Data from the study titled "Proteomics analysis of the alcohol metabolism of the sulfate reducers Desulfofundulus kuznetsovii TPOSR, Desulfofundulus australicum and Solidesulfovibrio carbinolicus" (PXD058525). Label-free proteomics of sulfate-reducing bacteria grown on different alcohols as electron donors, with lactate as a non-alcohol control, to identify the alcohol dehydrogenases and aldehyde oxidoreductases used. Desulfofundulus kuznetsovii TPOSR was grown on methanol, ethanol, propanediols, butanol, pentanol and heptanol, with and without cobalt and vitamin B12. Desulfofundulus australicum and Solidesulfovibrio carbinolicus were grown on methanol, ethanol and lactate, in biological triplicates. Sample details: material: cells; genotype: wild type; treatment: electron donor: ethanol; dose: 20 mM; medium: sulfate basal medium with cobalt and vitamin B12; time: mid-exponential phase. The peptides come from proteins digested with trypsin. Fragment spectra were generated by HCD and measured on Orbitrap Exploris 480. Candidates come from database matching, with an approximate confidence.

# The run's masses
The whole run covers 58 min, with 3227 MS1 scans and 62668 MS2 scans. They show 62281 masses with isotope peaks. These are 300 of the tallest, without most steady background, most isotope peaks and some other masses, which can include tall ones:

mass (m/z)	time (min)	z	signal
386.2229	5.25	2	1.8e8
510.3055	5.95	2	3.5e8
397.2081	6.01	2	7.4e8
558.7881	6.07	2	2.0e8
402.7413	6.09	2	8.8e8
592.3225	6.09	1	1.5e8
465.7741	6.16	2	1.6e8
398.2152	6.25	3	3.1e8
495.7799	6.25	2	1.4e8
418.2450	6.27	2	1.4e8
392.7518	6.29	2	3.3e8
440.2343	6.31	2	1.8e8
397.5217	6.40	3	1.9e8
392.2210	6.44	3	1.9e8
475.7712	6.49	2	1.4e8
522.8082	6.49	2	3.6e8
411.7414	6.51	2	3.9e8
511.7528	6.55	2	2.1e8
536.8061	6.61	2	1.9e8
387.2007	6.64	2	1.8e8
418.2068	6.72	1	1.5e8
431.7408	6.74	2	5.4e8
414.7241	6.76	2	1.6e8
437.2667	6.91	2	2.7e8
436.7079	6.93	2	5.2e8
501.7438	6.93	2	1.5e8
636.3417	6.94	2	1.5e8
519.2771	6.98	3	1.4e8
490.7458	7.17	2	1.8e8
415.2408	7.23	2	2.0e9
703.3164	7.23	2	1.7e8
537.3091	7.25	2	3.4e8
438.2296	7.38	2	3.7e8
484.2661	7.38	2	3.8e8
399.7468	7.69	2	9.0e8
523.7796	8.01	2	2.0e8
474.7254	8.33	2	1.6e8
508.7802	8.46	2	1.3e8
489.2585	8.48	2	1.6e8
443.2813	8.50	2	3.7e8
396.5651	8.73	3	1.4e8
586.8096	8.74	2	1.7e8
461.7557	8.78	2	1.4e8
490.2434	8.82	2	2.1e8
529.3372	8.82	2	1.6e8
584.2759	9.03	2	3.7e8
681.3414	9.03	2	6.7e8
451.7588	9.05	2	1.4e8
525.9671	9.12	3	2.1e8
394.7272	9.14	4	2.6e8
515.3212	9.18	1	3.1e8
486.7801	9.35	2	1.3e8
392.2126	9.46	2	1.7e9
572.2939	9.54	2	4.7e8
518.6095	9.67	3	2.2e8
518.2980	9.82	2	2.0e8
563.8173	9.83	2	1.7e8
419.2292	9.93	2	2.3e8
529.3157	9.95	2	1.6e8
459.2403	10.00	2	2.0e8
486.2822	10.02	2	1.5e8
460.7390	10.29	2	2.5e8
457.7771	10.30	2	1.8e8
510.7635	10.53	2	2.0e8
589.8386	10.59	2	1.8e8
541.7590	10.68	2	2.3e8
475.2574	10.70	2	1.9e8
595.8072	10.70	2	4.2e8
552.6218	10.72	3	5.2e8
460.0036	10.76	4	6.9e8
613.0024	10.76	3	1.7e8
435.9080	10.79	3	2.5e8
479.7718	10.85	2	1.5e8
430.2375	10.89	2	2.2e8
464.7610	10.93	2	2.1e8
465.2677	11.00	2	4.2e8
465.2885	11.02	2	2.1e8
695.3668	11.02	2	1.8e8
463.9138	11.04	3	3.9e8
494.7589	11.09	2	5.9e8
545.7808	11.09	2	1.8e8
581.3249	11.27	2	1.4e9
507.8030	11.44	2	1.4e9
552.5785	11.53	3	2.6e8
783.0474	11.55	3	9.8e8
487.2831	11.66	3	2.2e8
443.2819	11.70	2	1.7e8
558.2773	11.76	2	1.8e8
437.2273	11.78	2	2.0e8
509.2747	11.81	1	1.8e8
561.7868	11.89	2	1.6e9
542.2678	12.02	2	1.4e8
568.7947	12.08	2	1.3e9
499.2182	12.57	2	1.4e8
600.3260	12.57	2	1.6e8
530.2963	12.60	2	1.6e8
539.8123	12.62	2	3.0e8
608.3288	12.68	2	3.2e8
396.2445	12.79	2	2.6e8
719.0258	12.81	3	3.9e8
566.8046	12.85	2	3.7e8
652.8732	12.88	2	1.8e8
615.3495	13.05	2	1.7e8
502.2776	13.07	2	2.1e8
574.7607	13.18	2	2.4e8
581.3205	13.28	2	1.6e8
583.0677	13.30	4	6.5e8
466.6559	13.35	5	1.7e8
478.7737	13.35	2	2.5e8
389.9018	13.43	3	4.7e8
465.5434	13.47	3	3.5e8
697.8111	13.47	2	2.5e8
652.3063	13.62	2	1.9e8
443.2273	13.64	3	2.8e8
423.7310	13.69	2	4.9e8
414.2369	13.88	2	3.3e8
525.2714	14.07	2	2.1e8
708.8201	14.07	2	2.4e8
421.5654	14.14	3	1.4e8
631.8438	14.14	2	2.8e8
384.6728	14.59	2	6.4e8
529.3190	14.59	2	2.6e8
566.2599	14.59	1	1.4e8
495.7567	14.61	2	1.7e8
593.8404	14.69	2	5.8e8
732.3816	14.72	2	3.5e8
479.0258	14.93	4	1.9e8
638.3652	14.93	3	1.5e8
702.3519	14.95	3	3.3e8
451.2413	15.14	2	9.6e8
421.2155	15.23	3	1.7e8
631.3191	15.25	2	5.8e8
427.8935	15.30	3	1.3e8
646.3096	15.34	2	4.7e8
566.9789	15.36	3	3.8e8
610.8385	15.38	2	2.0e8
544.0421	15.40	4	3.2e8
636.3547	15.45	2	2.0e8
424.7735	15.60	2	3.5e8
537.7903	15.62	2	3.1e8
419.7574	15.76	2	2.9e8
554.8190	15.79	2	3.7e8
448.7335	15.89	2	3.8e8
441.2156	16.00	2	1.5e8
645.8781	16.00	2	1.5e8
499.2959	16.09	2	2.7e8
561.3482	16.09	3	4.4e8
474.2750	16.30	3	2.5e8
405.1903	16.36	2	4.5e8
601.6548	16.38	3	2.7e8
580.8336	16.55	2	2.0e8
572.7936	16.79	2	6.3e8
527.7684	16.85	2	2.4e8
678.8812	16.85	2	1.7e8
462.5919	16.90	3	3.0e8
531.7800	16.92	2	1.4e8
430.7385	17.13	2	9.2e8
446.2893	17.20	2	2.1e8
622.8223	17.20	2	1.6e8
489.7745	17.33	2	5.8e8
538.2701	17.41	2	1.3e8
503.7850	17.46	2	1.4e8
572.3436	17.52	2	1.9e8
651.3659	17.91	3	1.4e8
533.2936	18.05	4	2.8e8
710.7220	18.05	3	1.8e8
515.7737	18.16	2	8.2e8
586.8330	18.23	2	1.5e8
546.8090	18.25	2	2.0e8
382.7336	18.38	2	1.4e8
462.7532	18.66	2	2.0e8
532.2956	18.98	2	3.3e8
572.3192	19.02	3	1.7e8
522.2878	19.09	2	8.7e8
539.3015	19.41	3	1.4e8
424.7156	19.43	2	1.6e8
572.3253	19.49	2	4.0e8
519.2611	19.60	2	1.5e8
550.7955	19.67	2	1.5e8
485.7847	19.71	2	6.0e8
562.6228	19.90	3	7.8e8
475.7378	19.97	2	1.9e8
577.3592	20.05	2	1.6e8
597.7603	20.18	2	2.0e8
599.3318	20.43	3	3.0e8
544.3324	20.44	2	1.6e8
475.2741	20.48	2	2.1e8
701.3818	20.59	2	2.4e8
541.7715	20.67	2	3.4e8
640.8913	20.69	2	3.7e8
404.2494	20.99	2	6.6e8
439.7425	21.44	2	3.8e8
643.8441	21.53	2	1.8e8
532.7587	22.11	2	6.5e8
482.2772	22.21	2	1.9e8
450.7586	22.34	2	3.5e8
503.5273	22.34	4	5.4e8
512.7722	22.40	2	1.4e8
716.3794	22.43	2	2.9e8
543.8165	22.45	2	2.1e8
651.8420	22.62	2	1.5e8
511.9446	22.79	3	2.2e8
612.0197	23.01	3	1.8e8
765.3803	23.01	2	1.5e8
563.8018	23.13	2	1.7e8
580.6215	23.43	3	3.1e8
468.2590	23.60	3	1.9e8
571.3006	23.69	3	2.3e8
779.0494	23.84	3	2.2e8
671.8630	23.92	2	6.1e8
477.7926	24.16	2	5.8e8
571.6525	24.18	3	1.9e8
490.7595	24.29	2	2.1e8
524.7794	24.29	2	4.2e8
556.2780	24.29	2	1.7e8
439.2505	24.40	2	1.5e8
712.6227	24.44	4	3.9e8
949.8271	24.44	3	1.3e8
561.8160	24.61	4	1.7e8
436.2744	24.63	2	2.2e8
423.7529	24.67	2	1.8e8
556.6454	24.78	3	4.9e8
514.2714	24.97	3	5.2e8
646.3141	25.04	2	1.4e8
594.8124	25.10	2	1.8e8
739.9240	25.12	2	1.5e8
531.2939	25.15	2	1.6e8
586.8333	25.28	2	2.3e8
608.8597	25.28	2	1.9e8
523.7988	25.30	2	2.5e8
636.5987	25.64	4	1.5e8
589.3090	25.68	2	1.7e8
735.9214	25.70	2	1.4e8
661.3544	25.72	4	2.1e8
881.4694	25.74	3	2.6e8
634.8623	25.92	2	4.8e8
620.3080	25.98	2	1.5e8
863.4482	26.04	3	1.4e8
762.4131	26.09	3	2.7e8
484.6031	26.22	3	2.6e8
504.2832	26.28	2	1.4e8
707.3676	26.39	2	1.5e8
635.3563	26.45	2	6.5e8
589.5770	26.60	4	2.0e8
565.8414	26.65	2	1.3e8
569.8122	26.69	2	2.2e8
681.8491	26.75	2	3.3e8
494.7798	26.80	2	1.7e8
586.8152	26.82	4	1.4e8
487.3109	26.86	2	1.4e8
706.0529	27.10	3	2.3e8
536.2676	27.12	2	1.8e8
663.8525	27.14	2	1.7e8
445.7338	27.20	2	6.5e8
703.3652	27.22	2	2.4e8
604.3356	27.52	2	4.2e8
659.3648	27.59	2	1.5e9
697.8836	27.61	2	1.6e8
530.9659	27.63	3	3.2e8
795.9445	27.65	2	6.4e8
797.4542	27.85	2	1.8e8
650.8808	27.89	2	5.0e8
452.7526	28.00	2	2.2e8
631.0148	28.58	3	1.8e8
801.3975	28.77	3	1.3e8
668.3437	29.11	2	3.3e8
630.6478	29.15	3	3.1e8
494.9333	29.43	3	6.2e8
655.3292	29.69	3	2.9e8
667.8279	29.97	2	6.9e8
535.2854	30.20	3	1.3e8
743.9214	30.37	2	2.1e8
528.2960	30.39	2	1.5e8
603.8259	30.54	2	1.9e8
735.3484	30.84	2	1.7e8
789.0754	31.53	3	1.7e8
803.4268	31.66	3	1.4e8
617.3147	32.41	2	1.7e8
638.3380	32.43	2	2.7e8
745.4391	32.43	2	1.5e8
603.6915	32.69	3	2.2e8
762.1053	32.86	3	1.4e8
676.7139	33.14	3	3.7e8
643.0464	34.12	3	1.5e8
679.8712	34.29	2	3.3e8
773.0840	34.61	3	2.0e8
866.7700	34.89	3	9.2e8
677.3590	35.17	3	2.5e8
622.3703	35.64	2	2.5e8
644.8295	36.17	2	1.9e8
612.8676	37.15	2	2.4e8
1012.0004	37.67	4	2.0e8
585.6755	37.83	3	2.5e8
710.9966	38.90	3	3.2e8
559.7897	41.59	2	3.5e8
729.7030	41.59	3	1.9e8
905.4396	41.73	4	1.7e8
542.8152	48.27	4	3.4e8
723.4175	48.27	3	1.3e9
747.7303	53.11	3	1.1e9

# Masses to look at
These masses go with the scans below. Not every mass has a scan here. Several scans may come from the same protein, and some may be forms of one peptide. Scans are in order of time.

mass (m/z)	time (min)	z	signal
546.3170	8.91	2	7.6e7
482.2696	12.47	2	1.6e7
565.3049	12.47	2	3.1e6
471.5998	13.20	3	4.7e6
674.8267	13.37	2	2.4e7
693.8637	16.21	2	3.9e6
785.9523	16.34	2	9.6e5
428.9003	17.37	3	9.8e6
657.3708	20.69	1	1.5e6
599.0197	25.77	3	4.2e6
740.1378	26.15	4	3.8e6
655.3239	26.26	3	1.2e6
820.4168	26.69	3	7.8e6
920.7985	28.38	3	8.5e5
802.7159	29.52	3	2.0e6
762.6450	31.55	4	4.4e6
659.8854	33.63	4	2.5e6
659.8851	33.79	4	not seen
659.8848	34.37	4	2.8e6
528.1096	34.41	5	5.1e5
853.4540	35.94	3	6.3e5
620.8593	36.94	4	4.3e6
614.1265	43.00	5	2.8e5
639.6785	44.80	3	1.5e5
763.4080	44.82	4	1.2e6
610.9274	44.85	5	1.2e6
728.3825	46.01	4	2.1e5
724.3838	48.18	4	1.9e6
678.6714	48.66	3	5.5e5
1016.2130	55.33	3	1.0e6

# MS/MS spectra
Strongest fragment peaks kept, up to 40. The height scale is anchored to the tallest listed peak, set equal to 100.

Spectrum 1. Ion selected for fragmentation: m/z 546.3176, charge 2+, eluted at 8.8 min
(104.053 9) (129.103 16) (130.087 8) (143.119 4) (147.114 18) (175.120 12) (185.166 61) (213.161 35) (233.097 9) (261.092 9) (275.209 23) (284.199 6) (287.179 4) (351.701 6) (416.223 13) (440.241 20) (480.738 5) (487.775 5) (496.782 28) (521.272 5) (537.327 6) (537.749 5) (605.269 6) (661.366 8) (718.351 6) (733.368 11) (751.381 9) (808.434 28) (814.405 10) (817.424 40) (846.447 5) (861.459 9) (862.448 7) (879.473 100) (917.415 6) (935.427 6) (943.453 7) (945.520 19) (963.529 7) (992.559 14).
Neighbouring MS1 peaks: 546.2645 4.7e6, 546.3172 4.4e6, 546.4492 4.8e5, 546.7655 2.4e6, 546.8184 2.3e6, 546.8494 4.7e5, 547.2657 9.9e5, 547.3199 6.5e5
Interpretation: VLAFDRDKK
Confidence: very high
Next best: none
Annotated peaks:
y1-H2O: 129.103
y1-NH3: 130.087
y1: 147.114
a2: 185.166
b2: 213.161
y2: 275.209
b3: 284.199
b6^2: 351.701
y7^2: 440.241
y8-H2O^2: 487.775
y8^2: 496.782
y5: 661.366
y6: 808.434
b7: 817.424
y7-H2O: 861.459
y7-NH3: 862.448
y7: 879.473
b8: 945.520
y8: 992.559

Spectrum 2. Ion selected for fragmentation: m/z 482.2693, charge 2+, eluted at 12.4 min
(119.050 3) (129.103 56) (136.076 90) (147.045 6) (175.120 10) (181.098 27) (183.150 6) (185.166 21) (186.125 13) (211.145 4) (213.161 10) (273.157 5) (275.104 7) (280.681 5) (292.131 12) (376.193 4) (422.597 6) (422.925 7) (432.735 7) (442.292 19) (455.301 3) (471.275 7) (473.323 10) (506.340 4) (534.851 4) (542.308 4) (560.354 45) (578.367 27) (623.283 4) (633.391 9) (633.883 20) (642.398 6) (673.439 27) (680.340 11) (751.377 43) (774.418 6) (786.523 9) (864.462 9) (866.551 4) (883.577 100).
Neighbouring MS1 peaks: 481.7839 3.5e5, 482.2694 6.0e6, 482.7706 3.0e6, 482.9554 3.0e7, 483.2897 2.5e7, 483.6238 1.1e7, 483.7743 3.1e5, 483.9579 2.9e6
Compared with scan 1, this peptide measures about 128.10 Da lighter. The peaks in common include that scan's b2. Moved by the same mass, divided by the ion's charge: scan 1's y6 to 680.340 (y5 here), y7 to 751.377 (y6 here), y7^2 to 376.193 (y6^2 here), y8 to 864.462 (y7 here), y8^2 to 432.735 (y7^2 here).
Interpretation: VLAFDRDK
Confidence: high
Next best: none
Annotated peaks:
y1-H2O: 129.103
a2: 185.166
b2: 213.161
y6^2: 376.193
y7^2: 432.735
y5: 680.340
y6: 751.377
y7: 864.462
Likely interfering peptide: YQSGKPIISGLKR, charge 3, m/z 482.96; its peaks: y1 175.120, b2 292.131, y4 473.323, y5 560.354, y6 673.439, b7 774.418, y7 786.523, y8 883.577

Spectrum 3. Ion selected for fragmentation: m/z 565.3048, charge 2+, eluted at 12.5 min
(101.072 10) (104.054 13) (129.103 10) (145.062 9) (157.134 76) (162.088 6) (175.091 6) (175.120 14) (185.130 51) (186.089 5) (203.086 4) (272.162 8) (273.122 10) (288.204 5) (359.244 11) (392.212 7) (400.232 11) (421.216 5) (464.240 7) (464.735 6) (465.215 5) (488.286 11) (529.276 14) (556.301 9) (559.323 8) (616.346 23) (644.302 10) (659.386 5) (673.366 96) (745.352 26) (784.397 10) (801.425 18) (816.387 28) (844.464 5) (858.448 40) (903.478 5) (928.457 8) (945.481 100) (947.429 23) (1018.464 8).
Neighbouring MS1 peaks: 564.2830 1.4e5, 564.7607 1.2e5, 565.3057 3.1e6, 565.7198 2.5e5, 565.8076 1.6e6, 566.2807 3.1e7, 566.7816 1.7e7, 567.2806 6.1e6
Interpretation: ALSGQGGAEALR
Confidence: very high
Next best: none
Annotated peaks:
immonium Q: 101.072
int SG: 145.062
a2: 157.134
y1: 175.120
b2: 185.130
int GQ: 186.089
b3: 272.162
int SGQ: 273.122
y2: 288.204
y3: 359.244
y8-H2O^2: 392.212
y9-NH3^2: 421.216
y10-H2O^2: 464.240
y10-NH3^2: 464.735
y4: 488.286
prec-H2O^2: 556.301
y5: 559.323
y6: 616.346
y7: 673.366
y8-NH3: 784.397
y8: 801.425
y9: 858.448
y10-NH3: 928.457
y10: 945.481
Likely interfering peptide: LAMATDEPQR, charge 2, m/z 566.28; its peaks: y3 400.232, y4 529.276, y5 644.302, y6 745.352, y7 816.387, y8 947.429, y9 1018.464

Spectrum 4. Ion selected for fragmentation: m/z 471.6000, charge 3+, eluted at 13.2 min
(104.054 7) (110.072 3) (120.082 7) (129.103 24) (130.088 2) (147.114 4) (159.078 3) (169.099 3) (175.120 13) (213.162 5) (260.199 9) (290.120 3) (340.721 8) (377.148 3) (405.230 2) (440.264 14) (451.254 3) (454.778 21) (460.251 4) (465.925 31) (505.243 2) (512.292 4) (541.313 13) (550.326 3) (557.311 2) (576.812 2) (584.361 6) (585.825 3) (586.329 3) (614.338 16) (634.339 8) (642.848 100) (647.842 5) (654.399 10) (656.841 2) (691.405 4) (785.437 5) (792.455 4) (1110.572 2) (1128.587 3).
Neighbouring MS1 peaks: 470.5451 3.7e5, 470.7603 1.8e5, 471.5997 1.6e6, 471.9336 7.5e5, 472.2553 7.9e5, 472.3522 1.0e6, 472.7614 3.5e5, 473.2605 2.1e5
Interpretation: KGGFDVEIVHRR
Confidence: very high
Next best: none
Annotated peaks:
immonium H: 110.072
immonium F: 120.082
b2-NH3: 169.099
y1: 175.120
int IV: 213.162
y5^2: 340.721
int GGFD: 377.148
y3-NH3: 451.254
y7^2: 454.778
prec-NH3^3: 465.925
b5: 505.243
y8^2: 512.292
y4-NH3: 550.326
y9^2: 585.825
y9^2 iso1: 586.329
y10^2: 614.338
y11-NH3^2: 634.339
y11^2: 642.848
y6-NH3: 792.455

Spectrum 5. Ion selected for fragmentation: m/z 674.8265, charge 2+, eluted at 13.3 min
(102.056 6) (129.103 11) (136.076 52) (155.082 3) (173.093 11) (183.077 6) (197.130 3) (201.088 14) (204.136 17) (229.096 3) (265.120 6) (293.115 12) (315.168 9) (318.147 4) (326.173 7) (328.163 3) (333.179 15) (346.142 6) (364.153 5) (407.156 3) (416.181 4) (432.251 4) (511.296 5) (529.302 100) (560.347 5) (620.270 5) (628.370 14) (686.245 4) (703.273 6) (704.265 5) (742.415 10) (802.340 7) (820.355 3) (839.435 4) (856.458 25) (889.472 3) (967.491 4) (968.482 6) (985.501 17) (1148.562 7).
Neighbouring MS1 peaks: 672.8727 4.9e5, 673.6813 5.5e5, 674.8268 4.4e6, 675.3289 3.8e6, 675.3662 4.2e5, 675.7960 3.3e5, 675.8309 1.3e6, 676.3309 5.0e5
Interpretation: EAYENNVPVEGK
Confidence: very high
Next best: none
Annotated peaks:
a1: 102.056
y1-H2O: 129.103
immonium Y: 136.076
a2: 173.093
b2-H2O: 183.077
int VP: 197.130
b2: 201.088
y2: 204.136
int NN: 229.096
int YE-CO: 265.120
int YE: 293.115
y3-H2O: 315.168
int PVE: 326.173
int NNV: 328.163
y3: 333.179
b3-H2O: 346.142
b3: 364.153
int YEN: 407.156
y4: 432.251
y5-H2O: 511.296
y5: 529.302
y6: 628.370
b6-H2O: 703.273
y7: 742.415
b7-H2O: 802.340
b7: 820.355
y8-NH3: 839.435
y8: 856.458
y9-H2O: 967.491
y9-NH3: 968.482
y9: 985.501
y10: 1148.562

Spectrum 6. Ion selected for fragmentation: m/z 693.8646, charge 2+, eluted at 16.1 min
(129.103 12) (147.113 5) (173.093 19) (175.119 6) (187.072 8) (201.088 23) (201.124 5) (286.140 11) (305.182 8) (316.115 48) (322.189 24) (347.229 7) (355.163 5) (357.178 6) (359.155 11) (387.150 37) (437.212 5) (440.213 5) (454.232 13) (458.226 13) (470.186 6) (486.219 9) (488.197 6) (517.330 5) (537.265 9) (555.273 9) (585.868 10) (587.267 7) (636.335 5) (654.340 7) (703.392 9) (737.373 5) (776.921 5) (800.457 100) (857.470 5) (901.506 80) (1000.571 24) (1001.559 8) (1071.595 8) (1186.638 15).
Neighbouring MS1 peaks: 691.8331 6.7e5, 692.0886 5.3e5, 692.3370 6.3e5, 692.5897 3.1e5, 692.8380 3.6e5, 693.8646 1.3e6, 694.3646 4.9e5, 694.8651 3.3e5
Interpretation: AEDAVTPGEAVTVK
Confidence: very high
Next best: none
Annotated peaks:
y1-H2O: 129.103
y1: 147.113
a2: 173.093
int DA: 187.072
b2: 201.088
int VT: 201.124
int DAV: 286.140
b3: 316.115
y3: 347.229
int PGEA: 355.163
int GEAV: 357.178
a4: 359.155
b4: 387.150
int PGEAV: 454.232
a5: 458.226
b5: 486.219
y5: 517.330
b6: 587.267
y7: 703.392
y8: 800.457
y9: 901.506
y10: 1000.571
y11: 1071.595
y12: 1186.638

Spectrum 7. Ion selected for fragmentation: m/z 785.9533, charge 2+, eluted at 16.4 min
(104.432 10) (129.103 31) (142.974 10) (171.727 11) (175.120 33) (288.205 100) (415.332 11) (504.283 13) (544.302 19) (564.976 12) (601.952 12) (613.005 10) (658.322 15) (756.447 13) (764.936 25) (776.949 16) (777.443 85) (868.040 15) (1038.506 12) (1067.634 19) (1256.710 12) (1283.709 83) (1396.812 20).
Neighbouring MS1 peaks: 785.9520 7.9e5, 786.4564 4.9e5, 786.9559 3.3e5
Interpretation: KLLEQARVESELR
Confidence: moderate
Next best: none
Annotated peaks:
y1: 175.120
y2: 288.205
y4: 504.283
y9^2: 544.302
prec-H2O^2: 776.949
prec-NH3^2: 777.443
b9: 1067.634
b11: 1283.709

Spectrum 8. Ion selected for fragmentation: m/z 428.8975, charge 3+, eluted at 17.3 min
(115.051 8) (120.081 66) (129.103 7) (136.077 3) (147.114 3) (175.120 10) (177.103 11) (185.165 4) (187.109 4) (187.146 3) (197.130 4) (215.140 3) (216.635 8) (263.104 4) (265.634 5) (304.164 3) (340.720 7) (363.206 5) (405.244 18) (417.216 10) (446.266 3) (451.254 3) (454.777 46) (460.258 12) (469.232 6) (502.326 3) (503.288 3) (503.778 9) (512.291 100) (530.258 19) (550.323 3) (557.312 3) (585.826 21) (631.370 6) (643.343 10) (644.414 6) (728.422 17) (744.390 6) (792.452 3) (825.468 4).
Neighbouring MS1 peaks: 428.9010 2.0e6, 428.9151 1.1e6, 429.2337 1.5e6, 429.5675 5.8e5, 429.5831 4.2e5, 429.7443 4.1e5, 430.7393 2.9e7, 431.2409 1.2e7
Against scan 4, this peptide measures about 128.11 Da lighter. Recurring here: that scan's y1, y5^2, y7^2, y8^2 and y9^2.
Interpretation: GGFDVEIVHRR
Confidence: high
Next best: none
Annotated peaks:
b2: 115.051
immonium F: 120.081
y1: 175.120
int FD: 263.104
y5^2: 340.720
y6^2: 405.244
y7-NH3^2: 446.266
y3-NH3: 451.254
y7^2: 454.777
y8-H2O^2: 503.288
y8-NH3^2: 503.778
y8^2: 512.291
y4-NH3: 550.323
y9^2: 585.826
y6-NH3: 792.452
Likely interfering peptide: AKYPPPEELIK, charge 3, m/z 428.91; its peaks: y1 147.114, b3 363.206, b4 460.258, y4 502.326, b5 557.312, y5 631.370, y6 728.422

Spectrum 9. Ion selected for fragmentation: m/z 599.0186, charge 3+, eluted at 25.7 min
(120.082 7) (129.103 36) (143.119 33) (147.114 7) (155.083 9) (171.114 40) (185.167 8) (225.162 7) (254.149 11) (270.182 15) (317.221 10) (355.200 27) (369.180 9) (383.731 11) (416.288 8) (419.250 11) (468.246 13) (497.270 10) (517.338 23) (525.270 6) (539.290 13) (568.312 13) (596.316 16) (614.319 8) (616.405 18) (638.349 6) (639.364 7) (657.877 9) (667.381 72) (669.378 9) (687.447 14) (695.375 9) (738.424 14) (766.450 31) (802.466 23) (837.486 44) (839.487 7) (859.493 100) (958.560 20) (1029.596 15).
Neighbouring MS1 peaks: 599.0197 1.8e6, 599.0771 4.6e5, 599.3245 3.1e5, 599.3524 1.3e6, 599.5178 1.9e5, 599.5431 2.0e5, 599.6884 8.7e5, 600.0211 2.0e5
Interpretation: VAKPGDVVAVGDAVTVAVK
Confidence: very high
Next best: none
Annotated peaks:
y1-H2O: 129.103
a2: 143.119
y1: 147.114
int PG: 155.083
b2: 171.114
int VVA: 270.182
y3: 317.221
int PGDV: 369.180
b8^2: 383.731
y4: 416.288
b9^2: 419.250
int PGDVV: 468.246
y5: 517.338
int PGDVVA: 539.290
b6: 568.312
y6: 616.405
b7: 667.381
y7: 687.447
b8: 766.450
y8: 802.466
b9: 837.486
y18-H2O^2: 839.487
y9: 859.493
y10: 958.560
y11: 1029.596

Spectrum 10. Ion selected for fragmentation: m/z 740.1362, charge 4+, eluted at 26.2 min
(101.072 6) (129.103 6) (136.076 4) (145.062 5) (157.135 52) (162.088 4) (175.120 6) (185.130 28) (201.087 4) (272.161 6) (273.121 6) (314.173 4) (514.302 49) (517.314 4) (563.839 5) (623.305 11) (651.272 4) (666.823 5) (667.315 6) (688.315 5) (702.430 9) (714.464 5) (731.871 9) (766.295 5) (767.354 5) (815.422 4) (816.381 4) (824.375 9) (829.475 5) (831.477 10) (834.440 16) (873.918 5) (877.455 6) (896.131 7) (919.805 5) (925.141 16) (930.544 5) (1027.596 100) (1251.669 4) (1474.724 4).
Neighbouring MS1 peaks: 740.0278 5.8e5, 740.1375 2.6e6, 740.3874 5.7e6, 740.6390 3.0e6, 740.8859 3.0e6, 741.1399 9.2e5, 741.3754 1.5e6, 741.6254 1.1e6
Relative to scan 3, this peptide measures about 1827.92 Da heavier. Recurring here: scan 3's b2, b3 and y1.
Interpretation: ALSGQGGAEALREAYENNVPVEGKVTAAR
Confidence: high
Next best: none
Annotated peaks:
immonium Q: 101.072
immonium Y: 136.076
int SG: 145.062
a2: 157.135
y1: 175.120
b2: 185.130
int AE: 201.087
b3: 272.161
int SGQ: 273.121
int EAL: 314.173
y10^2: 514.302
y5: 517.314
y11^2: 563.839
y7: 702.430
y23^3: 815.422
y8: 831.477
y24^3: 834.440
y26^3: 896.131
y27^3: 925.141
y9: 930.544
y10: 1027.596

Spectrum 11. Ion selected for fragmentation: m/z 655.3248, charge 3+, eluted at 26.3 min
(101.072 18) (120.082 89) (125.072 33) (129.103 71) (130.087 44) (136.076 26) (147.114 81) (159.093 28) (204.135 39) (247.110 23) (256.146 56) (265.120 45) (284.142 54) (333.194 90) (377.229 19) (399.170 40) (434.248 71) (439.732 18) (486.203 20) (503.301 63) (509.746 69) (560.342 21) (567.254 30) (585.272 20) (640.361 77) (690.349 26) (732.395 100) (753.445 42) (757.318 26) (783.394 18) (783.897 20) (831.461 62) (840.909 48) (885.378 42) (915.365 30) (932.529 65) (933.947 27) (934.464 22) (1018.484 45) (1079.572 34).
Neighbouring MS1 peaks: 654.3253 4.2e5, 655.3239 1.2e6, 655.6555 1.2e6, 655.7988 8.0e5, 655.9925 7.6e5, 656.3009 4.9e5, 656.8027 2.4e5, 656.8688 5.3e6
Interpretation: PWDSVGDQFTVGDKVEGK
Confidence: very high
Next best: none
Annotated peaks:
immonium Q: 101.072
immonium F: 120.082
y1-H2O: 129.103
y1-NH3: 130.087
y1: 147.114
immonium W: 159.093
y2: 204.135
a2: 256.146
b2: 284.142
b3: 399.170
b4: 486.203
y5: 560.342
b5-H2O: 567.254
b5: 585.272
y13^2: 690.349
y7: 732.395
b7: 757.318
y15^2: 783.394
y15^2 iso1: 783.897
y8: 831.461
y16^2: 840.909
b8: 885.378
y17^2: 933.947
y10: 1079.572

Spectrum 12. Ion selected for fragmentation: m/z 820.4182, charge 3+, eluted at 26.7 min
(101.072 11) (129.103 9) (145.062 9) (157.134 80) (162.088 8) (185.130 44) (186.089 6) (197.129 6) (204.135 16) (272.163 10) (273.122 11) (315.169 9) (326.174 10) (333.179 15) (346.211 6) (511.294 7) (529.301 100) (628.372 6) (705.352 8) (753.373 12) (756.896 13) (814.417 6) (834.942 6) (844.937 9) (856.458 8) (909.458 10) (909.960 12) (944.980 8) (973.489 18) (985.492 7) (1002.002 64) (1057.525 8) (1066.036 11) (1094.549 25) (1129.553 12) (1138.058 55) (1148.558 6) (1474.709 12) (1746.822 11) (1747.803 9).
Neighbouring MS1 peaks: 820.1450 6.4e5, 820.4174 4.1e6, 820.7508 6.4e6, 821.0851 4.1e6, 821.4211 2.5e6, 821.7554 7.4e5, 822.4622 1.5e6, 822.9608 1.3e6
Relative to scan 10, the neutral mass is about 498.28 Da lighter. Shared peaks include scan 10's b2 and b3. Moved by the same mass: that scan's y10 to 529.301 (y5 here).
Interpretation: ALSGQGGAEALREAYENNVPVEGK
Confidence: very high
Next best: none
Annotated peaks:
immonium Q: 101.072
y1-H2O: 129.103
int SG: 145.062
a2: 157.134
b2: 185.130
int GQ: 186.089
int VP: 197.129
y2: 204.135
b3: 272.163
int SGQ: 273.122
y3-H2O: 315.169
int PVE: 326.174
y3: 333.179
y5-H2O: 511.294
y5: 529.301
y6: 628.372
prec-H2O^3: 814.417
y15^2: 844.937
y8: 856.458
y16^2: 909.458
y16^2 iso1: 909.960
y17^2: 944.980
y18^2: 973.489
y9: 985.492
y19^2: 1002.002
y20-NH3^2: 1057.525
y20^2: 1066.036
y21^2: 1094.549
y22-NH3^2: 1129.553
y22^2: 1138.058
y10: 1148.558

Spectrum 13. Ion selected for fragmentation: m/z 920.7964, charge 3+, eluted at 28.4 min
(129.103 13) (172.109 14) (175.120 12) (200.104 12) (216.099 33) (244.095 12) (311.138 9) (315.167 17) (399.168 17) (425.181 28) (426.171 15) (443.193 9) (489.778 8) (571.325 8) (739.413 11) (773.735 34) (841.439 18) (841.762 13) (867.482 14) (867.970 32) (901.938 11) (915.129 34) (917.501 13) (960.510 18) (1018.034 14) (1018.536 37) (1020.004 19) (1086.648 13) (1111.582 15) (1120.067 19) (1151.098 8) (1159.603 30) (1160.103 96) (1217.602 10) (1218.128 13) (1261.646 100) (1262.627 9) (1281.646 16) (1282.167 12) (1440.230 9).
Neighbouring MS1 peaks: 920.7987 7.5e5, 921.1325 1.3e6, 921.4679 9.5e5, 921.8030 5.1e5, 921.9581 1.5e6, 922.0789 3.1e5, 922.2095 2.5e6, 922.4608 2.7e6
Interpretation: QAGADPWDSVGDQFTVGDKVEGKVVR
Confidence: low
Next best: none
Annotated peaks:
a2: 172.109
y1: 175.120
b2: 200.104
int GAD: 244.095
b4-NH3: 311.138
int EGK: 315.167
int DPW: 399.168
b5-H2O: 425.181
b5-NH3: 426.171
b5: 443.193
y16^2: 867.482
prec-NH3^3: 915.129
y18^2: 960.510
y19^2: 1018.034
y10: 1086.648
y21-NH3^2: 1151.098
y21^2: 1159.603

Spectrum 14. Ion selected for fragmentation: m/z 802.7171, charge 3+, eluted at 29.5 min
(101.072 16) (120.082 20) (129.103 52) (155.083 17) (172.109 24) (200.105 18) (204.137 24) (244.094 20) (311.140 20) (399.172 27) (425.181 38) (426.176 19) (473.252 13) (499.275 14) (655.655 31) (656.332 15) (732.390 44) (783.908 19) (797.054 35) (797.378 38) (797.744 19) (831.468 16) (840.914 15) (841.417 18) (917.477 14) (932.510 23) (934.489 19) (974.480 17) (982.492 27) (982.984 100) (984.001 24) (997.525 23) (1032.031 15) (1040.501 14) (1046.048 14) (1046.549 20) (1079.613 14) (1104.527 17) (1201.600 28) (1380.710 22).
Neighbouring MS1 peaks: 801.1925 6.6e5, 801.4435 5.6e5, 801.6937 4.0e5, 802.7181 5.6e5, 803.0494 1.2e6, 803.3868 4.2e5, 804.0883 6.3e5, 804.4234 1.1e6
Compared with scan 11, the neutral mass is about 442.18 Da heavier. The peaks in common include that scan's y2, y7, y8 and y16^2.
Interpretation: QAGADPWDSVGDQFTVGDKVEGK
Confidence: high
Next best: none
Annotated peaks:
a1: 101.072
immonium F: 120.082
y1-H2O: 129.103
a2: 172.109
b2: 200.105
y2: 204.137
int GAD: 244.094
b4-NH3: 311.140
int DPW: 399.172
b5-H2O: 425.181
y7: 732.390
prec-NH3^3: 797.054
y8: 831.468
y16^2: 840.914
y16^2 iso1: 841.417
y9: 932.510
y18^2: 982.492

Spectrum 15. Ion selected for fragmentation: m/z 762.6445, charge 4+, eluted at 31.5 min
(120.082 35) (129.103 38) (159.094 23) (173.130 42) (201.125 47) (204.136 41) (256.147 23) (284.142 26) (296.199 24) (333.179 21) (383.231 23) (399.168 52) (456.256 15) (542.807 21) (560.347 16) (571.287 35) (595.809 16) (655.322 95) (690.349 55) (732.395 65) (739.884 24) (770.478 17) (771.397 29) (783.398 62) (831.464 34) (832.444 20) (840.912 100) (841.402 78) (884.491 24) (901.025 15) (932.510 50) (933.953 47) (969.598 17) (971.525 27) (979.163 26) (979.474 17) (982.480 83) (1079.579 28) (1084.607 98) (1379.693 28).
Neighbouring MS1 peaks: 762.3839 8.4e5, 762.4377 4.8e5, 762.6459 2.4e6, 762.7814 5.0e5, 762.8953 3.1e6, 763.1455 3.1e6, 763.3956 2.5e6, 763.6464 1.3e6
Relative to scan 14, this peptide measures about 641.42 Da heavier. The peaks in common include scan 14's y2, y7, y8, y9, y16^2 and y18^2.
Interpretation: ISLSIKQAGADPWDSVGDQFTVGDKVEGK
Confidence: very high
Next best: none
Annotated peaks:
immonium F: 120.082
y1-H2O: 129.103
immonium W: 159.094
a2: 173.130
b2: 201.125
y2: 204.136
int PW-CO: 256.147
int PW: 284.142
b3-H2O: 296.199
y3: 333.179
b4-H2O: 383.231
int DPW: 399.168
b11^2: 542.807
y5: 560.347
y11-NH3^2: 595.809
y18^3: 655.322
y13^2: 690.349
y7: 732.395
y14^2: 739.884
b7: 770.478
y15^2: 783.398
y8: 831.464
y16^2: 840.912
y9: 932.510
y17^2: 933.953
y18^2: 982.480
y10: 1079.579
b11: 1084.607
y13: 1379.693

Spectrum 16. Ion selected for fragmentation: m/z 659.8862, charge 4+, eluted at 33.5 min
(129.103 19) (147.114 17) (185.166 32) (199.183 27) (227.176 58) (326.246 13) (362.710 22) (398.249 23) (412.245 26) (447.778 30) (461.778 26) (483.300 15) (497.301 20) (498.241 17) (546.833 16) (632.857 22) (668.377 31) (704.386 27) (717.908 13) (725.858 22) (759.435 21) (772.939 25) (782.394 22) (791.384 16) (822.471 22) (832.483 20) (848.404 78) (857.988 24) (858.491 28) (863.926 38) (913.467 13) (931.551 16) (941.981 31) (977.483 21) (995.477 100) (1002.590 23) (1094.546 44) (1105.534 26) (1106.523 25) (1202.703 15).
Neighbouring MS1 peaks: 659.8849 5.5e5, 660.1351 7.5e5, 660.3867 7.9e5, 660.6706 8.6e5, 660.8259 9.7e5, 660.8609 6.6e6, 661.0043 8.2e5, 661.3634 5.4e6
Interpretation: RVAKPGDVVAVGDAVTVAVKDIDLTK
Confidence: very high
Next best: none
Annotated peaks:
y1-H2O: 129.103
y1: 147.114
b7^2: 362.710
b8^2: 412.245
b9^2: 461.778
b10^2: 497.301
b11^2: 546.833
b13^2: 632.857
b14^2: 668.377
y6: 704.386
b15^2: 717.908
b23^3: 759.435
y15^2: 772.939
y16^2: 822.471
y7: 832.483
y17^2: 857.988
y17^2 iso1: 858.491
y8: 931.551
y9: 1002.590
y11: 1202.703
Likely interfering peptide: LLVFGGWQSASR, charge 2, m/z 660.86; its peaks: b2 227.176, b3 326.246, y7 791.384, y8 848.404, y9 995.477, y10 1094.546

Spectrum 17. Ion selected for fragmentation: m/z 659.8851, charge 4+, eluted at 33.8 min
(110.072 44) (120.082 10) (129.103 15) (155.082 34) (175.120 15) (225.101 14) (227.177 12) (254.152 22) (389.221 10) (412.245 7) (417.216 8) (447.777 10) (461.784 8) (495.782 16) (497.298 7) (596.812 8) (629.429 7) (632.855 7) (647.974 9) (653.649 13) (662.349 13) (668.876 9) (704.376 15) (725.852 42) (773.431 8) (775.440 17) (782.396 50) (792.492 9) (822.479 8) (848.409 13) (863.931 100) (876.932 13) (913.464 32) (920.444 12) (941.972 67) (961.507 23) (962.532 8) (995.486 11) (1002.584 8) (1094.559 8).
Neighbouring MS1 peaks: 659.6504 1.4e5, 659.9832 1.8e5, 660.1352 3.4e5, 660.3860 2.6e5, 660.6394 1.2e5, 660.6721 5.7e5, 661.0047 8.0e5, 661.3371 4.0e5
The same precursor as scan 16 and at about the same time. Shared peaks include that scan's b8^2, b9^2, b10^2, b13^2, y6, y9 and y16^2.
Interpretation: RVAKPGDVVAVGDAVTVAVKDIDLTK
Confidence: low
Next best: none
Annotated peaks:
b2-NH3^2: 120.082
y1-H2O: 129.103
b8^2: 412.245
b9^2: 461.784
b10^2: 497.298
b13^2: 632.855
y6: 704.376
y16^2: 822.479
y9: 1002.584

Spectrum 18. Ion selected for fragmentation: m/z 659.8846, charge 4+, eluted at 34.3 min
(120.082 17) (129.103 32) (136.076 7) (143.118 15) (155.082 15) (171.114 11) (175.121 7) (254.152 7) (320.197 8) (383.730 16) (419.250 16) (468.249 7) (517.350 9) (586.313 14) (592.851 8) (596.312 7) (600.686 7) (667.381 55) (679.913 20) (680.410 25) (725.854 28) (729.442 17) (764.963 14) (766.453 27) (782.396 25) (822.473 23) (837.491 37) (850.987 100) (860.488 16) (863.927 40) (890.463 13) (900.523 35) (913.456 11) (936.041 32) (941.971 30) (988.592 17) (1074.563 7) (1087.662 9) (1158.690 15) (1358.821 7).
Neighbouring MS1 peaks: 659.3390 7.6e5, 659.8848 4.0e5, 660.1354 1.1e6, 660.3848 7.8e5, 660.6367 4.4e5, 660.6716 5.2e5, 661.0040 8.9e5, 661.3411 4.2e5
Relative to scan 9, the neutral mass is about 841.48 Da heavier. Shared peaks include that scan's b2, b7, b8, b8^2, b9 and b9^2. Moved by the same mass: scan 9's y1 to 988.592 (y8 here), y3 to 1158.690 (y10 here), y5 to 1358.821 (y12 here).
Interpretation: VAKPGDVVAVGDAVTVAVKDIDLTKR
Confidence: very high
Next best: none
Annotated peaks:
a2: 143.118
int PG: 155.082
b2: 171.114
y1: 175.121
b8^2: 383.730
b9^2: 419.250
int PGDVV: 468.249
y4: 517.350
y17^3: 600.686
b7: 667.381
y12^2: 679.913
y12^2 iso1: 680.410
y13^2: 729.442
y14^2: 764.963
b8: 766.453
y15^2: 822.473
b9: 837.491
y16^2: 850.987
y7: 860.488
y17^2: 900.523
y18^2: 936.041
y8: 988.592
y9: 1087.662
y10: 1158.690
y12: 1358.821

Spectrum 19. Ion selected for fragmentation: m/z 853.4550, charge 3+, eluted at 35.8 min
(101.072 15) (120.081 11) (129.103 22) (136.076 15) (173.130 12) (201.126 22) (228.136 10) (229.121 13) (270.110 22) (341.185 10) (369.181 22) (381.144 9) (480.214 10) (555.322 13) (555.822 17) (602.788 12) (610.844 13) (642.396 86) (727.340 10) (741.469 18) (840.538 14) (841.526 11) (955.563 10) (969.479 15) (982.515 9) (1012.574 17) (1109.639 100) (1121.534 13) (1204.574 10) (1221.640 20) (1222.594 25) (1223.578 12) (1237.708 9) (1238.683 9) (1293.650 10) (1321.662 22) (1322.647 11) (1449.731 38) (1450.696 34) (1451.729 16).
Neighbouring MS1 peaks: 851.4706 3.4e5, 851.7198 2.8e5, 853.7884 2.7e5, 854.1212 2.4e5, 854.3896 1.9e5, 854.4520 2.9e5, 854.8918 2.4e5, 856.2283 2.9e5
Interpretation: VESELRFMETVQPGDVVPAVISR
Confidence: high
Next best: none
Annotated peaks:
immonium Q: 101.072
immonium F: 120.081
a2: 201.126
int VQ: 228.136
b2: 229.121
int PGD: 270.110
int PGDV: 369.181
y11^2: 555.322
y11^2 iso1: 555.822
b10-H2O^2: 602.788
y12-NH3^2: 610.844
y6: 642.396
y7: 741.469
y8: 840.538
y9: 955.563
y10: 1012.574
y11: 1109.639
b9: 1121.534
b10-H2O: 1204.574
y22-NH3^2: 1221.640
b10: 1222.594
y12: 1237.708
b11: 1321.662
b12: 1449.731

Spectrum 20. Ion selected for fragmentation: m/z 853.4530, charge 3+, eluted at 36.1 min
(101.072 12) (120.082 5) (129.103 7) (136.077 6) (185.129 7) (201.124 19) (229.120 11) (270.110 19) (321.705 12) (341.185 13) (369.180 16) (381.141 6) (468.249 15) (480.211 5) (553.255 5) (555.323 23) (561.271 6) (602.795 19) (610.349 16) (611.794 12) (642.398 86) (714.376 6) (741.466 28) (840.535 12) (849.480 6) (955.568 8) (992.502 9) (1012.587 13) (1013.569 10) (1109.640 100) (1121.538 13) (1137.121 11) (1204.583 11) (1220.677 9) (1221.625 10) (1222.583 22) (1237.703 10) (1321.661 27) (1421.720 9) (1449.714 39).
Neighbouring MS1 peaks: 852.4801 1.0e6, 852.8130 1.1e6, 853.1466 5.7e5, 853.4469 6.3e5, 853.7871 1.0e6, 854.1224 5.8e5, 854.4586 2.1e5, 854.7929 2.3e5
The same precursor as scan 19 and at about the same time. The peaks in common include that scan's y6, y7, y8, y9, y10, y11, y11^2 and y12.
Interpretation: VESELRFMETVQPGDVVPAVISR
Confidence: very high
Next best: none
Annotated peaks:
immonium Q: 101.072
immonium F: 120.082
a2: 201.124
b2: 229.120
int PGD: 270.110
y6^2: 321.705
int PGDV: 369.180
int PGDVV: 468.249
y11^2: 555.323
b9^2: 561.271
b10-H2O^2: 602.795
y12-H2O^2: 610.349
b10^2: 611.794
y6: 642.398
b6: 714.376
y7: 741.466
y8: 840.535
y9: 955.568
b8: 992.502
y10: 1012.587
y11: 1109.640
b9: 1121.538
b10-H2O: 1204.583
y12-NH3: 1220.677
y22-NH3^2: 1221.625
b10: 1222.583
y12: 1237.703
b11: 1321.661
a12: 1421.720
b12: 1449.714

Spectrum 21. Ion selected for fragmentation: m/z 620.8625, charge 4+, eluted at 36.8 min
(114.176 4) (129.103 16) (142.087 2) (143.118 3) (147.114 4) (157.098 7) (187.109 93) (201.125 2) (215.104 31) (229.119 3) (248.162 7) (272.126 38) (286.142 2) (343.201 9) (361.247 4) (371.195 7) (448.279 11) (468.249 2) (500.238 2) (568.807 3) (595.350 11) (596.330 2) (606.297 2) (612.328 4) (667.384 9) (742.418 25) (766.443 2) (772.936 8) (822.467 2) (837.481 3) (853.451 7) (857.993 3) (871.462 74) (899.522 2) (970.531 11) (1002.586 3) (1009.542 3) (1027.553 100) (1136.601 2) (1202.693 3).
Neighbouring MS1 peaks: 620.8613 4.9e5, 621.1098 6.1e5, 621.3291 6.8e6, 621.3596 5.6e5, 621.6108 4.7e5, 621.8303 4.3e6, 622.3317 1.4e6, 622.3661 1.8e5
Relative to scan 18, this peptide measures about 156.09 Da lighter. The peaks in common include that scan's b7, b8 and b9. Moved by the same mass, divided by the ion's charge: that scan's y10 to 1002.586 (y9 here), y16^2 to 772.936 (y15^2 here), y17^2 to 822.467 (y16^2 here), y18^2 to 857.993 (y17^2 here).
Interpretation: VAKPGDVVAVGDAVTVAVKDIDLTK
Confidence: high
Next best: none
Annotated peaks:
y1-H2O: 129.103
a2: 143.118
y1: 147.114
y2: 248.162
y3: 361.247
b7: 667.384
b8: 766.443
y15^2: 772.936
y16^2: 822.467
b9: 837.481
y17^2: 857.993
y9: 1002.586
y11: 1202.693
Likely interfering peptide: DVGVEFFSLTK, charge 2, m/z 621.33; its peaks: b2 215.104, b3 272.126, b4 371.195, y4 448.279, b5 500.238, y5 595.350, y6 742.418, y7 871.462, y8 970.531, y9 1027.553

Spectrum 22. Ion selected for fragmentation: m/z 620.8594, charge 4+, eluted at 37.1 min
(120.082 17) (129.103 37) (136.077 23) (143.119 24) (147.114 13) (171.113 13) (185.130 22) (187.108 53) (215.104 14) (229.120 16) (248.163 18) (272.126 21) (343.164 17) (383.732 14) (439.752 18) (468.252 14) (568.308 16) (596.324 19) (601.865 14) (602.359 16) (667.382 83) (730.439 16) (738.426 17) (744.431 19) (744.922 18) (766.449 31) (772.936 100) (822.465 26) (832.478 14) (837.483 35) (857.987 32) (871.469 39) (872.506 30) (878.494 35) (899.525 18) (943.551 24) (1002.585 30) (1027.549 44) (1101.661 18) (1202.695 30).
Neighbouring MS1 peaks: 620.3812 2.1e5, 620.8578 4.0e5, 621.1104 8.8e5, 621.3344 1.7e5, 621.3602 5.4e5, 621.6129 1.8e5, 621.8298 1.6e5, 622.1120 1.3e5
The same precursor as scan 21 and at about the same time. The peaks in common include that scan's b9, y1, y2, y9, y11, y15^2, y16^2 and y17^2.
Interpretation: VAKPGDVVAVGDAVTVAVKDIDLTK
Confidence: very high
Next best: none
Annotated peaks:
y1-H2O: 129.103
a2: 143.119
y1: 147.114
b2: 171.113
int DV-CO: 187.108
int DV: 215.104
int DI: 229.120
y2: 248.163
int GDV: 272.126
int AVGD: 343.164
b8^2: 383.732
b6: 568.308
y11^2: 601.865
b7: 667.382
y14^2: 744.431
b8: 766.449
y15^2: 772.936
y16^2: 822.465
y7: 832.478
b9: 837.483
y17^2: 857.987
y9: 1002.585
y10: 1101.661
y11: 1202.695

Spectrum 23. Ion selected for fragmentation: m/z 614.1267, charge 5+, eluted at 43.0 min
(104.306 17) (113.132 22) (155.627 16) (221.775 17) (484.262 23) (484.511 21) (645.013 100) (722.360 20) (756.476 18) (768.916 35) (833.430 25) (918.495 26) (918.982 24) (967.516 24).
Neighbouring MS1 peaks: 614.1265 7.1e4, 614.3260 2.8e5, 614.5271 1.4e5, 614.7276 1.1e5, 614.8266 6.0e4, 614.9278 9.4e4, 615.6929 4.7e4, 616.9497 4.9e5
Interpretation: LADFGAFVEIAPGIEGLIHVSEM[Oxidation]SHVRR
Confidence: low
Next best: none
Annotated peaks:
y17^3: 645.013
b7: 722.360
y13^2: 768.916
y14^2: 833.430
y16^2: 918.495

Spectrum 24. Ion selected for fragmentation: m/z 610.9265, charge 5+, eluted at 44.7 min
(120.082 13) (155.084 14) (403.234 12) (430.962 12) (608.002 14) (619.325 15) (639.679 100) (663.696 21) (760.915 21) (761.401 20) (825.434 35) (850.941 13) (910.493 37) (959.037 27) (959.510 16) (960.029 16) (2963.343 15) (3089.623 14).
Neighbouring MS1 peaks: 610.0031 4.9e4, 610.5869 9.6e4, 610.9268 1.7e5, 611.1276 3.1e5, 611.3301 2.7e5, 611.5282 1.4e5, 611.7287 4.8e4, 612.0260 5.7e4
Interpretation: LADFGAFVEIAPGIEGLIHVSEMSHVRR
Confidence: low
Next best: none
Annotated peaks:
immonium F: 120.082
int PG: 155.084
y10^2: 619.325
y17^3: 639.679
y13^2: 760.915
y14^2: 825.434
y16^2: 910.493
b27^3: 959.510

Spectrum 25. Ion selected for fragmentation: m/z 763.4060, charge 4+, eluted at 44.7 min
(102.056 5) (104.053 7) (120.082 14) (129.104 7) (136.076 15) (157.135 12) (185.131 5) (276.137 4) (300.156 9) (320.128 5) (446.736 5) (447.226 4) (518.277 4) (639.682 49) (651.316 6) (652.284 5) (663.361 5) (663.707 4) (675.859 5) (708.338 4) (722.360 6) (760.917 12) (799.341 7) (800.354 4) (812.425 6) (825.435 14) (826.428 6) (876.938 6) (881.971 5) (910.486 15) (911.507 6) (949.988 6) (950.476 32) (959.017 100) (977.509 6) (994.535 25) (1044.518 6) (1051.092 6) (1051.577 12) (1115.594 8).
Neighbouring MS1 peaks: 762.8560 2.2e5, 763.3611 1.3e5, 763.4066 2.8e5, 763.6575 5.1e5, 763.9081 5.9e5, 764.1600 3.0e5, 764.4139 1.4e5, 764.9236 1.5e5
Interpretation: LADFGAFVEIAPGIEGLIHVSEMSHVRR
Confidence: high
Next best: none
Annotated peaks:
immonium E: 102.056
immonium M: 104.053
immonium F: 120.082
a2: 157.135
b2: 185.131
int FGA: 276.137
b3: 300.156
int DFG: 320.128
b4: 447.226
y17^3: 639.682
y18^3: 663.361
y11^2: 675.859
b7: 722.360
y13^2: 760.917
y14^2: 825.435
y15^2: 881.971
y16^2: 910.486
b9: 950.476
y17^2: 959.017
y18^2: 994.535
y19^2: 1051.092
y20^2: 1115.594

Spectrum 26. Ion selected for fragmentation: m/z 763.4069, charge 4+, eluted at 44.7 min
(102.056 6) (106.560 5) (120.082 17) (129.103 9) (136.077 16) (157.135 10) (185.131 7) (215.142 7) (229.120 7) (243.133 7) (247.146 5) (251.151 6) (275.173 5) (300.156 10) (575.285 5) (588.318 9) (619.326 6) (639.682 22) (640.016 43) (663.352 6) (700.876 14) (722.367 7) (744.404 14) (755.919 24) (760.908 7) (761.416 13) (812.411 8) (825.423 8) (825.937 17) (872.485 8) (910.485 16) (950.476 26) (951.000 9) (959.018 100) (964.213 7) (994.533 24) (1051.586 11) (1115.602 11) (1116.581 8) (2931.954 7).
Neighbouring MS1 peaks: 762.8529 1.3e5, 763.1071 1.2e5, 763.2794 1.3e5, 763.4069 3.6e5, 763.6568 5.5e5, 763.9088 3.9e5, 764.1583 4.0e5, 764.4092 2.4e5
Same precursor as scan 25 and at about the same time. Recurring here: scan 25's y13^2, y14^2, y16^2, y17^2, y17^3, y18^2, y18^3 and y20^2.
Interpretation: LADFGAFVEIAPGIEGLIHVSEMSHVRR
Confidence: high
Next best: none
Annotated peaks:
immonium E: 102.056
immonium F: 120.082
a2: 157.135
b2: 185.131
int EI-CO: 215.142
int VE: 229.120
int EI: 243.133
int FV: 247.146
int IH: 251.151
b3: 300.156
b6: 575.285
y15^3: 588.318
y10^2: 619.326
y17^3: 639.682
y17^3 iso1: 640.016
y18^3: 663.352
y13^2: 760.908
y14^2: 825.423
y16^2: 910.485
b9: 950.476
y17^2: 959.018
y18^2: 994.533
y20^2: 1115.602
b11-H2O: 1116.581

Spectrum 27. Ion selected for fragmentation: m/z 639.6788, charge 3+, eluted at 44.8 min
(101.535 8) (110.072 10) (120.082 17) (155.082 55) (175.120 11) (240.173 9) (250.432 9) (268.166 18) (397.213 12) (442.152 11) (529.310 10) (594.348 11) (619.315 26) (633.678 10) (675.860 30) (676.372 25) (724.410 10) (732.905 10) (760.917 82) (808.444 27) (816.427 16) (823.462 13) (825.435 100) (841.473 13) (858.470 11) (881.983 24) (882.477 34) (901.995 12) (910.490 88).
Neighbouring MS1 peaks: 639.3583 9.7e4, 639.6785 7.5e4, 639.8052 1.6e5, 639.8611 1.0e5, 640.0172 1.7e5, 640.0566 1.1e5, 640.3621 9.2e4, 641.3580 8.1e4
Compared with scan 25, the neutral mass is about 1133.58 Da lighter. The two peak together, so the shorter may have broken off the longer in the ion source. Recurring here: that scan's y11^2, y13^2, y14^2, y15^2 and y16^2.
Interpretation: PGIEGLIHVSEMSHVRR
Confidence: high
Next best: none
Annotated peaks:
immonium H: 110.072
b2: 155.082
y1: 175.120
a3: 240.173
b3: 268.166
b4: 397.213
y10^2: 619.315
prec-H2O^3: 633.678
y11^2: 675.860
y13^2: 760.917
y14-H2O^2: 816.427
y14^2: 825.435
y15^2: 881.983
y15^2 iso1: 882.477
y16^2: 910.490

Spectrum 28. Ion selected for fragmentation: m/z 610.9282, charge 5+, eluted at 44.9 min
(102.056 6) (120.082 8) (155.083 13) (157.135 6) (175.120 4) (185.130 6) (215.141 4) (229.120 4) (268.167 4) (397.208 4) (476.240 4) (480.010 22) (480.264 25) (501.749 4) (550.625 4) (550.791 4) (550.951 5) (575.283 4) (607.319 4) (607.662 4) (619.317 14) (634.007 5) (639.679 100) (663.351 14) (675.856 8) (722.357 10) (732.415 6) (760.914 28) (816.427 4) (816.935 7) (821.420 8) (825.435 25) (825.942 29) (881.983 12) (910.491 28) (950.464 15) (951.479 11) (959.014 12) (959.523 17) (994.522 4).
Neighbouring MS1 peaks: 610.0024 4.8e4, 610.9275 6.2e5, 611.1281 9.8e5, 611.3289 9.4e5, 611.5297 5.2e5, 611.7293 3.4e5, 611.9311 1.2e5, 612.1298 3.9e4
The same neutral mass as scan 26, in a different charge state and at about the same time. Shared peaks include scan 26's y10^2, y13^2, y14^2, y16^2, y17^2, y17^3, y18^2 and y18^3.
Interpretation: LADFGAFVEIAPGIEGLIHVSEMSHVRR
Confidence: very high
Next best: none
Annotated peaks:
immonium E: 102.056
immonium F: 120.082
int PG: 155.083
a2: 157.135
y1: 175.120
b2: 185.130
int VE: 229.120
int PGI: 268.167
int PGIE: 397.208
y14^3: 550.625
y9^2: 550.791
b6: 575.283
y16^3: 607.319
y10^2: 619.317
y17^3: 639.679
y18^3: 663.351
y11^2: 675.856
b7: 722.357
y13^2: 760.914
y14-H2O^2: 816.427
b8: 821.420
y14^2: 825.435
y14^2 iso1: 825.942
y15^2: 881.983
y16^2: 910.491
b9: 950.464
y17^2: 959.014
y17^2 iso1: 959.523
y18^2: 994.522

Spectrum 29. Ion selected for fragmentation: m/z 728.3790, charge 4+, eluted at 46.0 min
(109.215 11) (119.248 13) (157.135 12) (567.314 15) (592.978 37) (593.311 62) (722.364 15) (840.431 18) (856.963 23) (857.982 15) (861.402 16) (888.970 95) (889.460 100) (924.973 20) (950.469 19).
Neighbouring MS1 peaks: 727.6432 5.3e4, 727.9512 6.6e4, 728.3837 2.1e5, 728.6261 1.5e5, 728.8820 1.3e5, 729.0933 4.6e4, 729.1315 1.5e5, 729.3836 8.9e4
Against scan 25, this peptide measures about 140.11 Da lighter. Recurring here: that scan's b7 and b9. Moved by the same mass, divided by the ion's charge: that scan's y16^2 to 840.431 (y15^2 here), y17^2 to 888.970 (y16^2 here), y17^3 to 592.978 (y16^3 here).
Interpretation: LADFGAFVEIAPGIEGLIHVSEM[Oxidation]SHVR
Confidence: low
Next best: none
Annotated peaks:
a2: 157.135
y16^3: 592.978
y16^3 iso1: 593.311
b7: 722.364
y15^2: 840.431
y16-CH4SO^2: 856.963
y7: 861.402
y16^2: 888.970
b9: 950.469

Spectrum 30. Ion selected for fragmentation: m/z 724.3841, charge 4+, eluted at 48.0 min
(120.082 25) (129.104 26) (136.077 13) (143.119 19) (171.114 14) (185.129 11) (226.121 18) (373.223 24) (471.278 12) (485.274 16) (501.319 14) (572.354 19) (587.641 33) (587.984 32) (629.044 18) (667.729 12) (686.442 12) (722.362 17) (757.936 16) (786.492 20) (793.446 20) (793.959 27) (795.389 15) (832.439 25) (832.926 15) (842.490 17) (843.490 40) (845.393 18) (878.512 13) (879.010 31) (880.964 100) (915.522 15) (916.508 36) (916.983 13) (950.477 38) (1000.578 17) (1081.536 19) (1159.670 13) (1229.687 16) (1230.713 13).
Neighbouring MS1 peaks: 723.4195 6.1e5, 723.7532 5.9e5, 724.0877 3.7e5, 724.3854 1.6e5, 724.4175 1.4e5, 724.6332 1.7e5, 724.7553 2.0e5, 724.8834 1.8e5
Against scan 25, the neutral mass is about 156.09 Da lighter. The peaks in common include that scan's b2, b7 and b9. Moved by the same mass, divided by the ion's charge: that scan's y16^2 to 832.439 (y15^2 here), y17^2 to 880.964 (y16^2 here), y17^3 to 587.641 (y16^3 here).
Interpretation: LADFGAFVEIAPGIEGLIHVSEMSHVR
Confidence: high
Next best: none
Annotated peaks:
immonium F: 120.082
b2: 185.129
int APG: 226.121
y16^3: 587.641
b7: 722.362
y15^2: 832.439
y7: 845.393
y16^2: 880.964
b9: 950.477
y9: 1081.536
Likely interfering peptide: GIDKAVASVVAELETLAKPTR, charge 3, m/z 723.42; its peaks: b2 171.114, y3 373.223, b5 485.274, y4 501.319, y5 572.354, y7 786.492

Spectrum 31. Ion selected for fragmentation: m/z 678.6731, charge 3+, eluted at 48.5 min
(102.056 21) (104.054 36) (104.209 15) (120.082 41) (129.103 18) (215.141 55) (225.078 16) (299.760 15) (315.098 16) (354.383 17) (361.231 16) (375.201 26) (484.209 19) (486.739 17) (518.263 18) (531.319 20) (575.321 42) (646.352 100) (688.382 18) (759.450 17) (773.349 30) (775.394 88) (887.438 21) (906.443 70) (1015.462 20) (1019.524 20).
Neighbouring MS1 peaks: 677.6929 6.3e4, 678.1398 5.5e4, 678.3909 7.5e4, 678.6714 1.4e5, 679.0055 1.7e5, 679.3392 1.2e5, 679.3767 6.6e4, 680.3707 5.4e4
Interpretation: ELPAEGEFAALMEASLAER
Confidence: high
Next best: none
Annotated peaks:
a1: 102.056
immonium M: 104.054
immonium F: 120.082
a2: 215.141
y3: 375.201
int PAEGE: 484.209
y5: 575.321
y6: 646.352
y7: 775.394
y17-H2O^2: 887.438
y8: 906.443
b10: 1015.462
y9: 1019.524

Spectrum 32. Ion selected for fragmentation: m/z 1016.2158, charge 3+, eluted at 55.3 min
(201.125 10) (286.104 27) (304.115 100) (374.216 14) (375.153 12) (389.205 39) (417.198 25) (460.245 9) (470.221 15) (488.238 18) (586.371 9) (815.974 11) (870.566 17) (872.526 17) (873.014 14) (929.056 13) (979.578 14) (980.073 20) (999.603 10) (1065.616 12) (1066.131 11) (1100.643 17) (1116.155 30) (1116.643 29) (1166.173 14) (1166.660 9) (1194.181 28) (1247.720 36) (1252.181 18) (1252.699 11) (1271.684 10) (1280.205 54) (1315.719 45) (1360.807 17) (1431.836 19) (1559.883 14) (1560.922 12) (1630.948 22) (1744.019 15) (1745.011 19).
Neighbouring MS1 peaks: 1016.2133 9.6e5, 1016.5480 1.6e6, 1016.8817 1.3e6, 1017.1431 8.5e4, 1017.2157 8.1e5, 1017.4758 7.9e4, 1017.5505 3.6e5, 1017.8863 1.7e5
Interpretation: no reliable match

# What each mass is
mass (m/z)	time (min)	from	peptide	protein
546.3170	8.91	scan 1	VLAFDRDKK	30S ribosomal protein S1 (A0A4P6HRL5)
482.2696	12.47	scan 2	VLAFDRDK	30S ribosomal protein S1 (A0A4P6HRL5)
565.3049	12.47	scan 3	ALSGQGGAEALR	30S ribosomal protein S1 (A0A4P6HRL5)
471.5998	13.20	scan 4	KGGFDVEIVHRR	30S ribosomal protein S1 (A0A4P6HRL5)
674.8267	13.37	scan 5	EAYENNVPVEGK	30S ribosomal protein S1 (A0A4P6HRL5)
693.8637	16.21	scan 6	AEDAVTPGEAVTVK	30S ribosomal protein S1 (A0A4P6HRL5)
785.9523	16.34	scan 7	KLLEQARVESELR (uncertain)	30S ribosomal protein S1 (A0A4P6HRL5), if the peptide is right
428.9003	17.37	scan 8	GGFDVEIVHRR	30S ribosomal protein S1 (A0A4P6HRL5)
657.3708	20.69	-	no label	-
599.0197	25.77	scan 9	VAKPGDVVAVGDAVTVAVK	30S ribosomal protein S1 (A0A4P6HRL5)
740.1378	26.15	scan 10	ALSGQGGAEALREAYENNVPVEGKVTAAR	30S ribosomal protein S1 (A0A4P6HRL5)
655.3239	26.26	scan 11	PWDSVGDQFTVGDKVEGK	30S ribosomal protein S1 (A0A4P6HRL5)
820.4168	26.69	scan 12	ALSGQGGAEALREAYENNVPVEGK	30S ribosomal protein S1 (A0A4P6HRL5)
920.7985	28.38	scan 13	QAGADPWDSVGDQFTVGDKVEGKVVR (uncertain)	30S ribosomal protein S1 (A0A4P6HRL5), if the peptide is right
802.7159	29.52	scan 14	QAGADPWDSVGDQFTVGDKVEGK	30S ribosomal protein S1 (A0A4P6HRL5)
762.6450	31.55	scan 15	ISLSIKQAGADPWDSVGDQFTVGDKVEGK	30S ribosomal protein S1 (A0A4P6HRL5)
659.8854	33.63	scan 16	RVAKPGDVVAVGDAVTVAVKDIDLTK	30S ribosomal protein S1 (A0A4P6HRL5)
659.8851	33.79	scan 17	RVAKPGDVVAVGDAVTVAVKDIDLTK (uncertain)	30S ribosomal protein S1 (A0A4P6HRL5), if the peptide is right
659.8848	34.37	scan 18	VAKPGDVVAVGDAVTVAVKDIDLTKR	30S ribosomal protein S1 (A0A4P6HRL5)
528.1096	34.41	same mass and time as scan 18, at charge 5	VAKPGDVVAVGDAVTVAVKDIDLTKR	30S ribosomal protein S1 (A0A4P6HRL5)
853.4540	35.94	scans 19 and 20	VESELRFMETVQPGDVVPAVISR	30S ribosomal protein S1 (A0A4P6HRL5)
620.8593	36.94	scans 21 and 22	VAKPGDVVAVGDAVTVAVKDIDLTK	30S ribosomal protein S1 (A0A4P6HRL5)
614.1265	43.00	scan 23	LADFGAFVEIAPGIEGLIHVSEM[Oxidation]SHVRR (uncertain)	30S ribosomal protein S1 (A0A4P6HRL5), if the peptide is right
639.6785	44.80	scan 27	PGIEGLIHVSEMSHVRR	30S ribosomal protein S1 (A0A4P6HRL5)
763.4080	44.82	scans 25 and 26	LADFGAFVEIAPGIEGLIHVSEMSHVRR	30S ribosomal protein S1 (A0A4P6HRL5)
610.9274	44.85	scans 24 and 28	LADFGAFVEIAPGIEGLIHVSEMSHVRR	30S ribosomal protein S1 (A0A4P6HRL5)
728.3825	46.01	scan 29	LADFGAFVEIAPGIEGLIHVSEM[Oxidation]SHVR (uncertain)	30S ribosomal protein S1 (A0A4P6HRL5), if the peptide is right
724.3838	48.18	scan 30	LADFGAFVEIAPGIEGLIHVSEMSHVR	30S ribosomal protein S1 (A0A4P6HRL5)
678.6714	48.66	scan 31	ELPAEGEFAALMEASLAER	30S ribosomal protein S1 (A0A4P6HRL5)
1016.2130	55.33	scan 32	no label	-

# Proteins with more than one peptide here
- Scans 1, 2, 3, 4, 5, 6, 8, 9, 10, 11, 12, 14, 15, 16, 18, 19, 20, 21, 22, 25, 26, 27, 28, 30 and 31: 21 peptides of 30S ribosomal protein S1 (C3Y92_12240, A0A4P6HRL5, Solidesulfovibrio carbinolicus). These scans cover residues 10-28, 99-139, 190-212, 243-265, 270-298 and 302-355 of its 492 residues. Scans 7, 13, 17, 23, 24 and 29 may belong here too.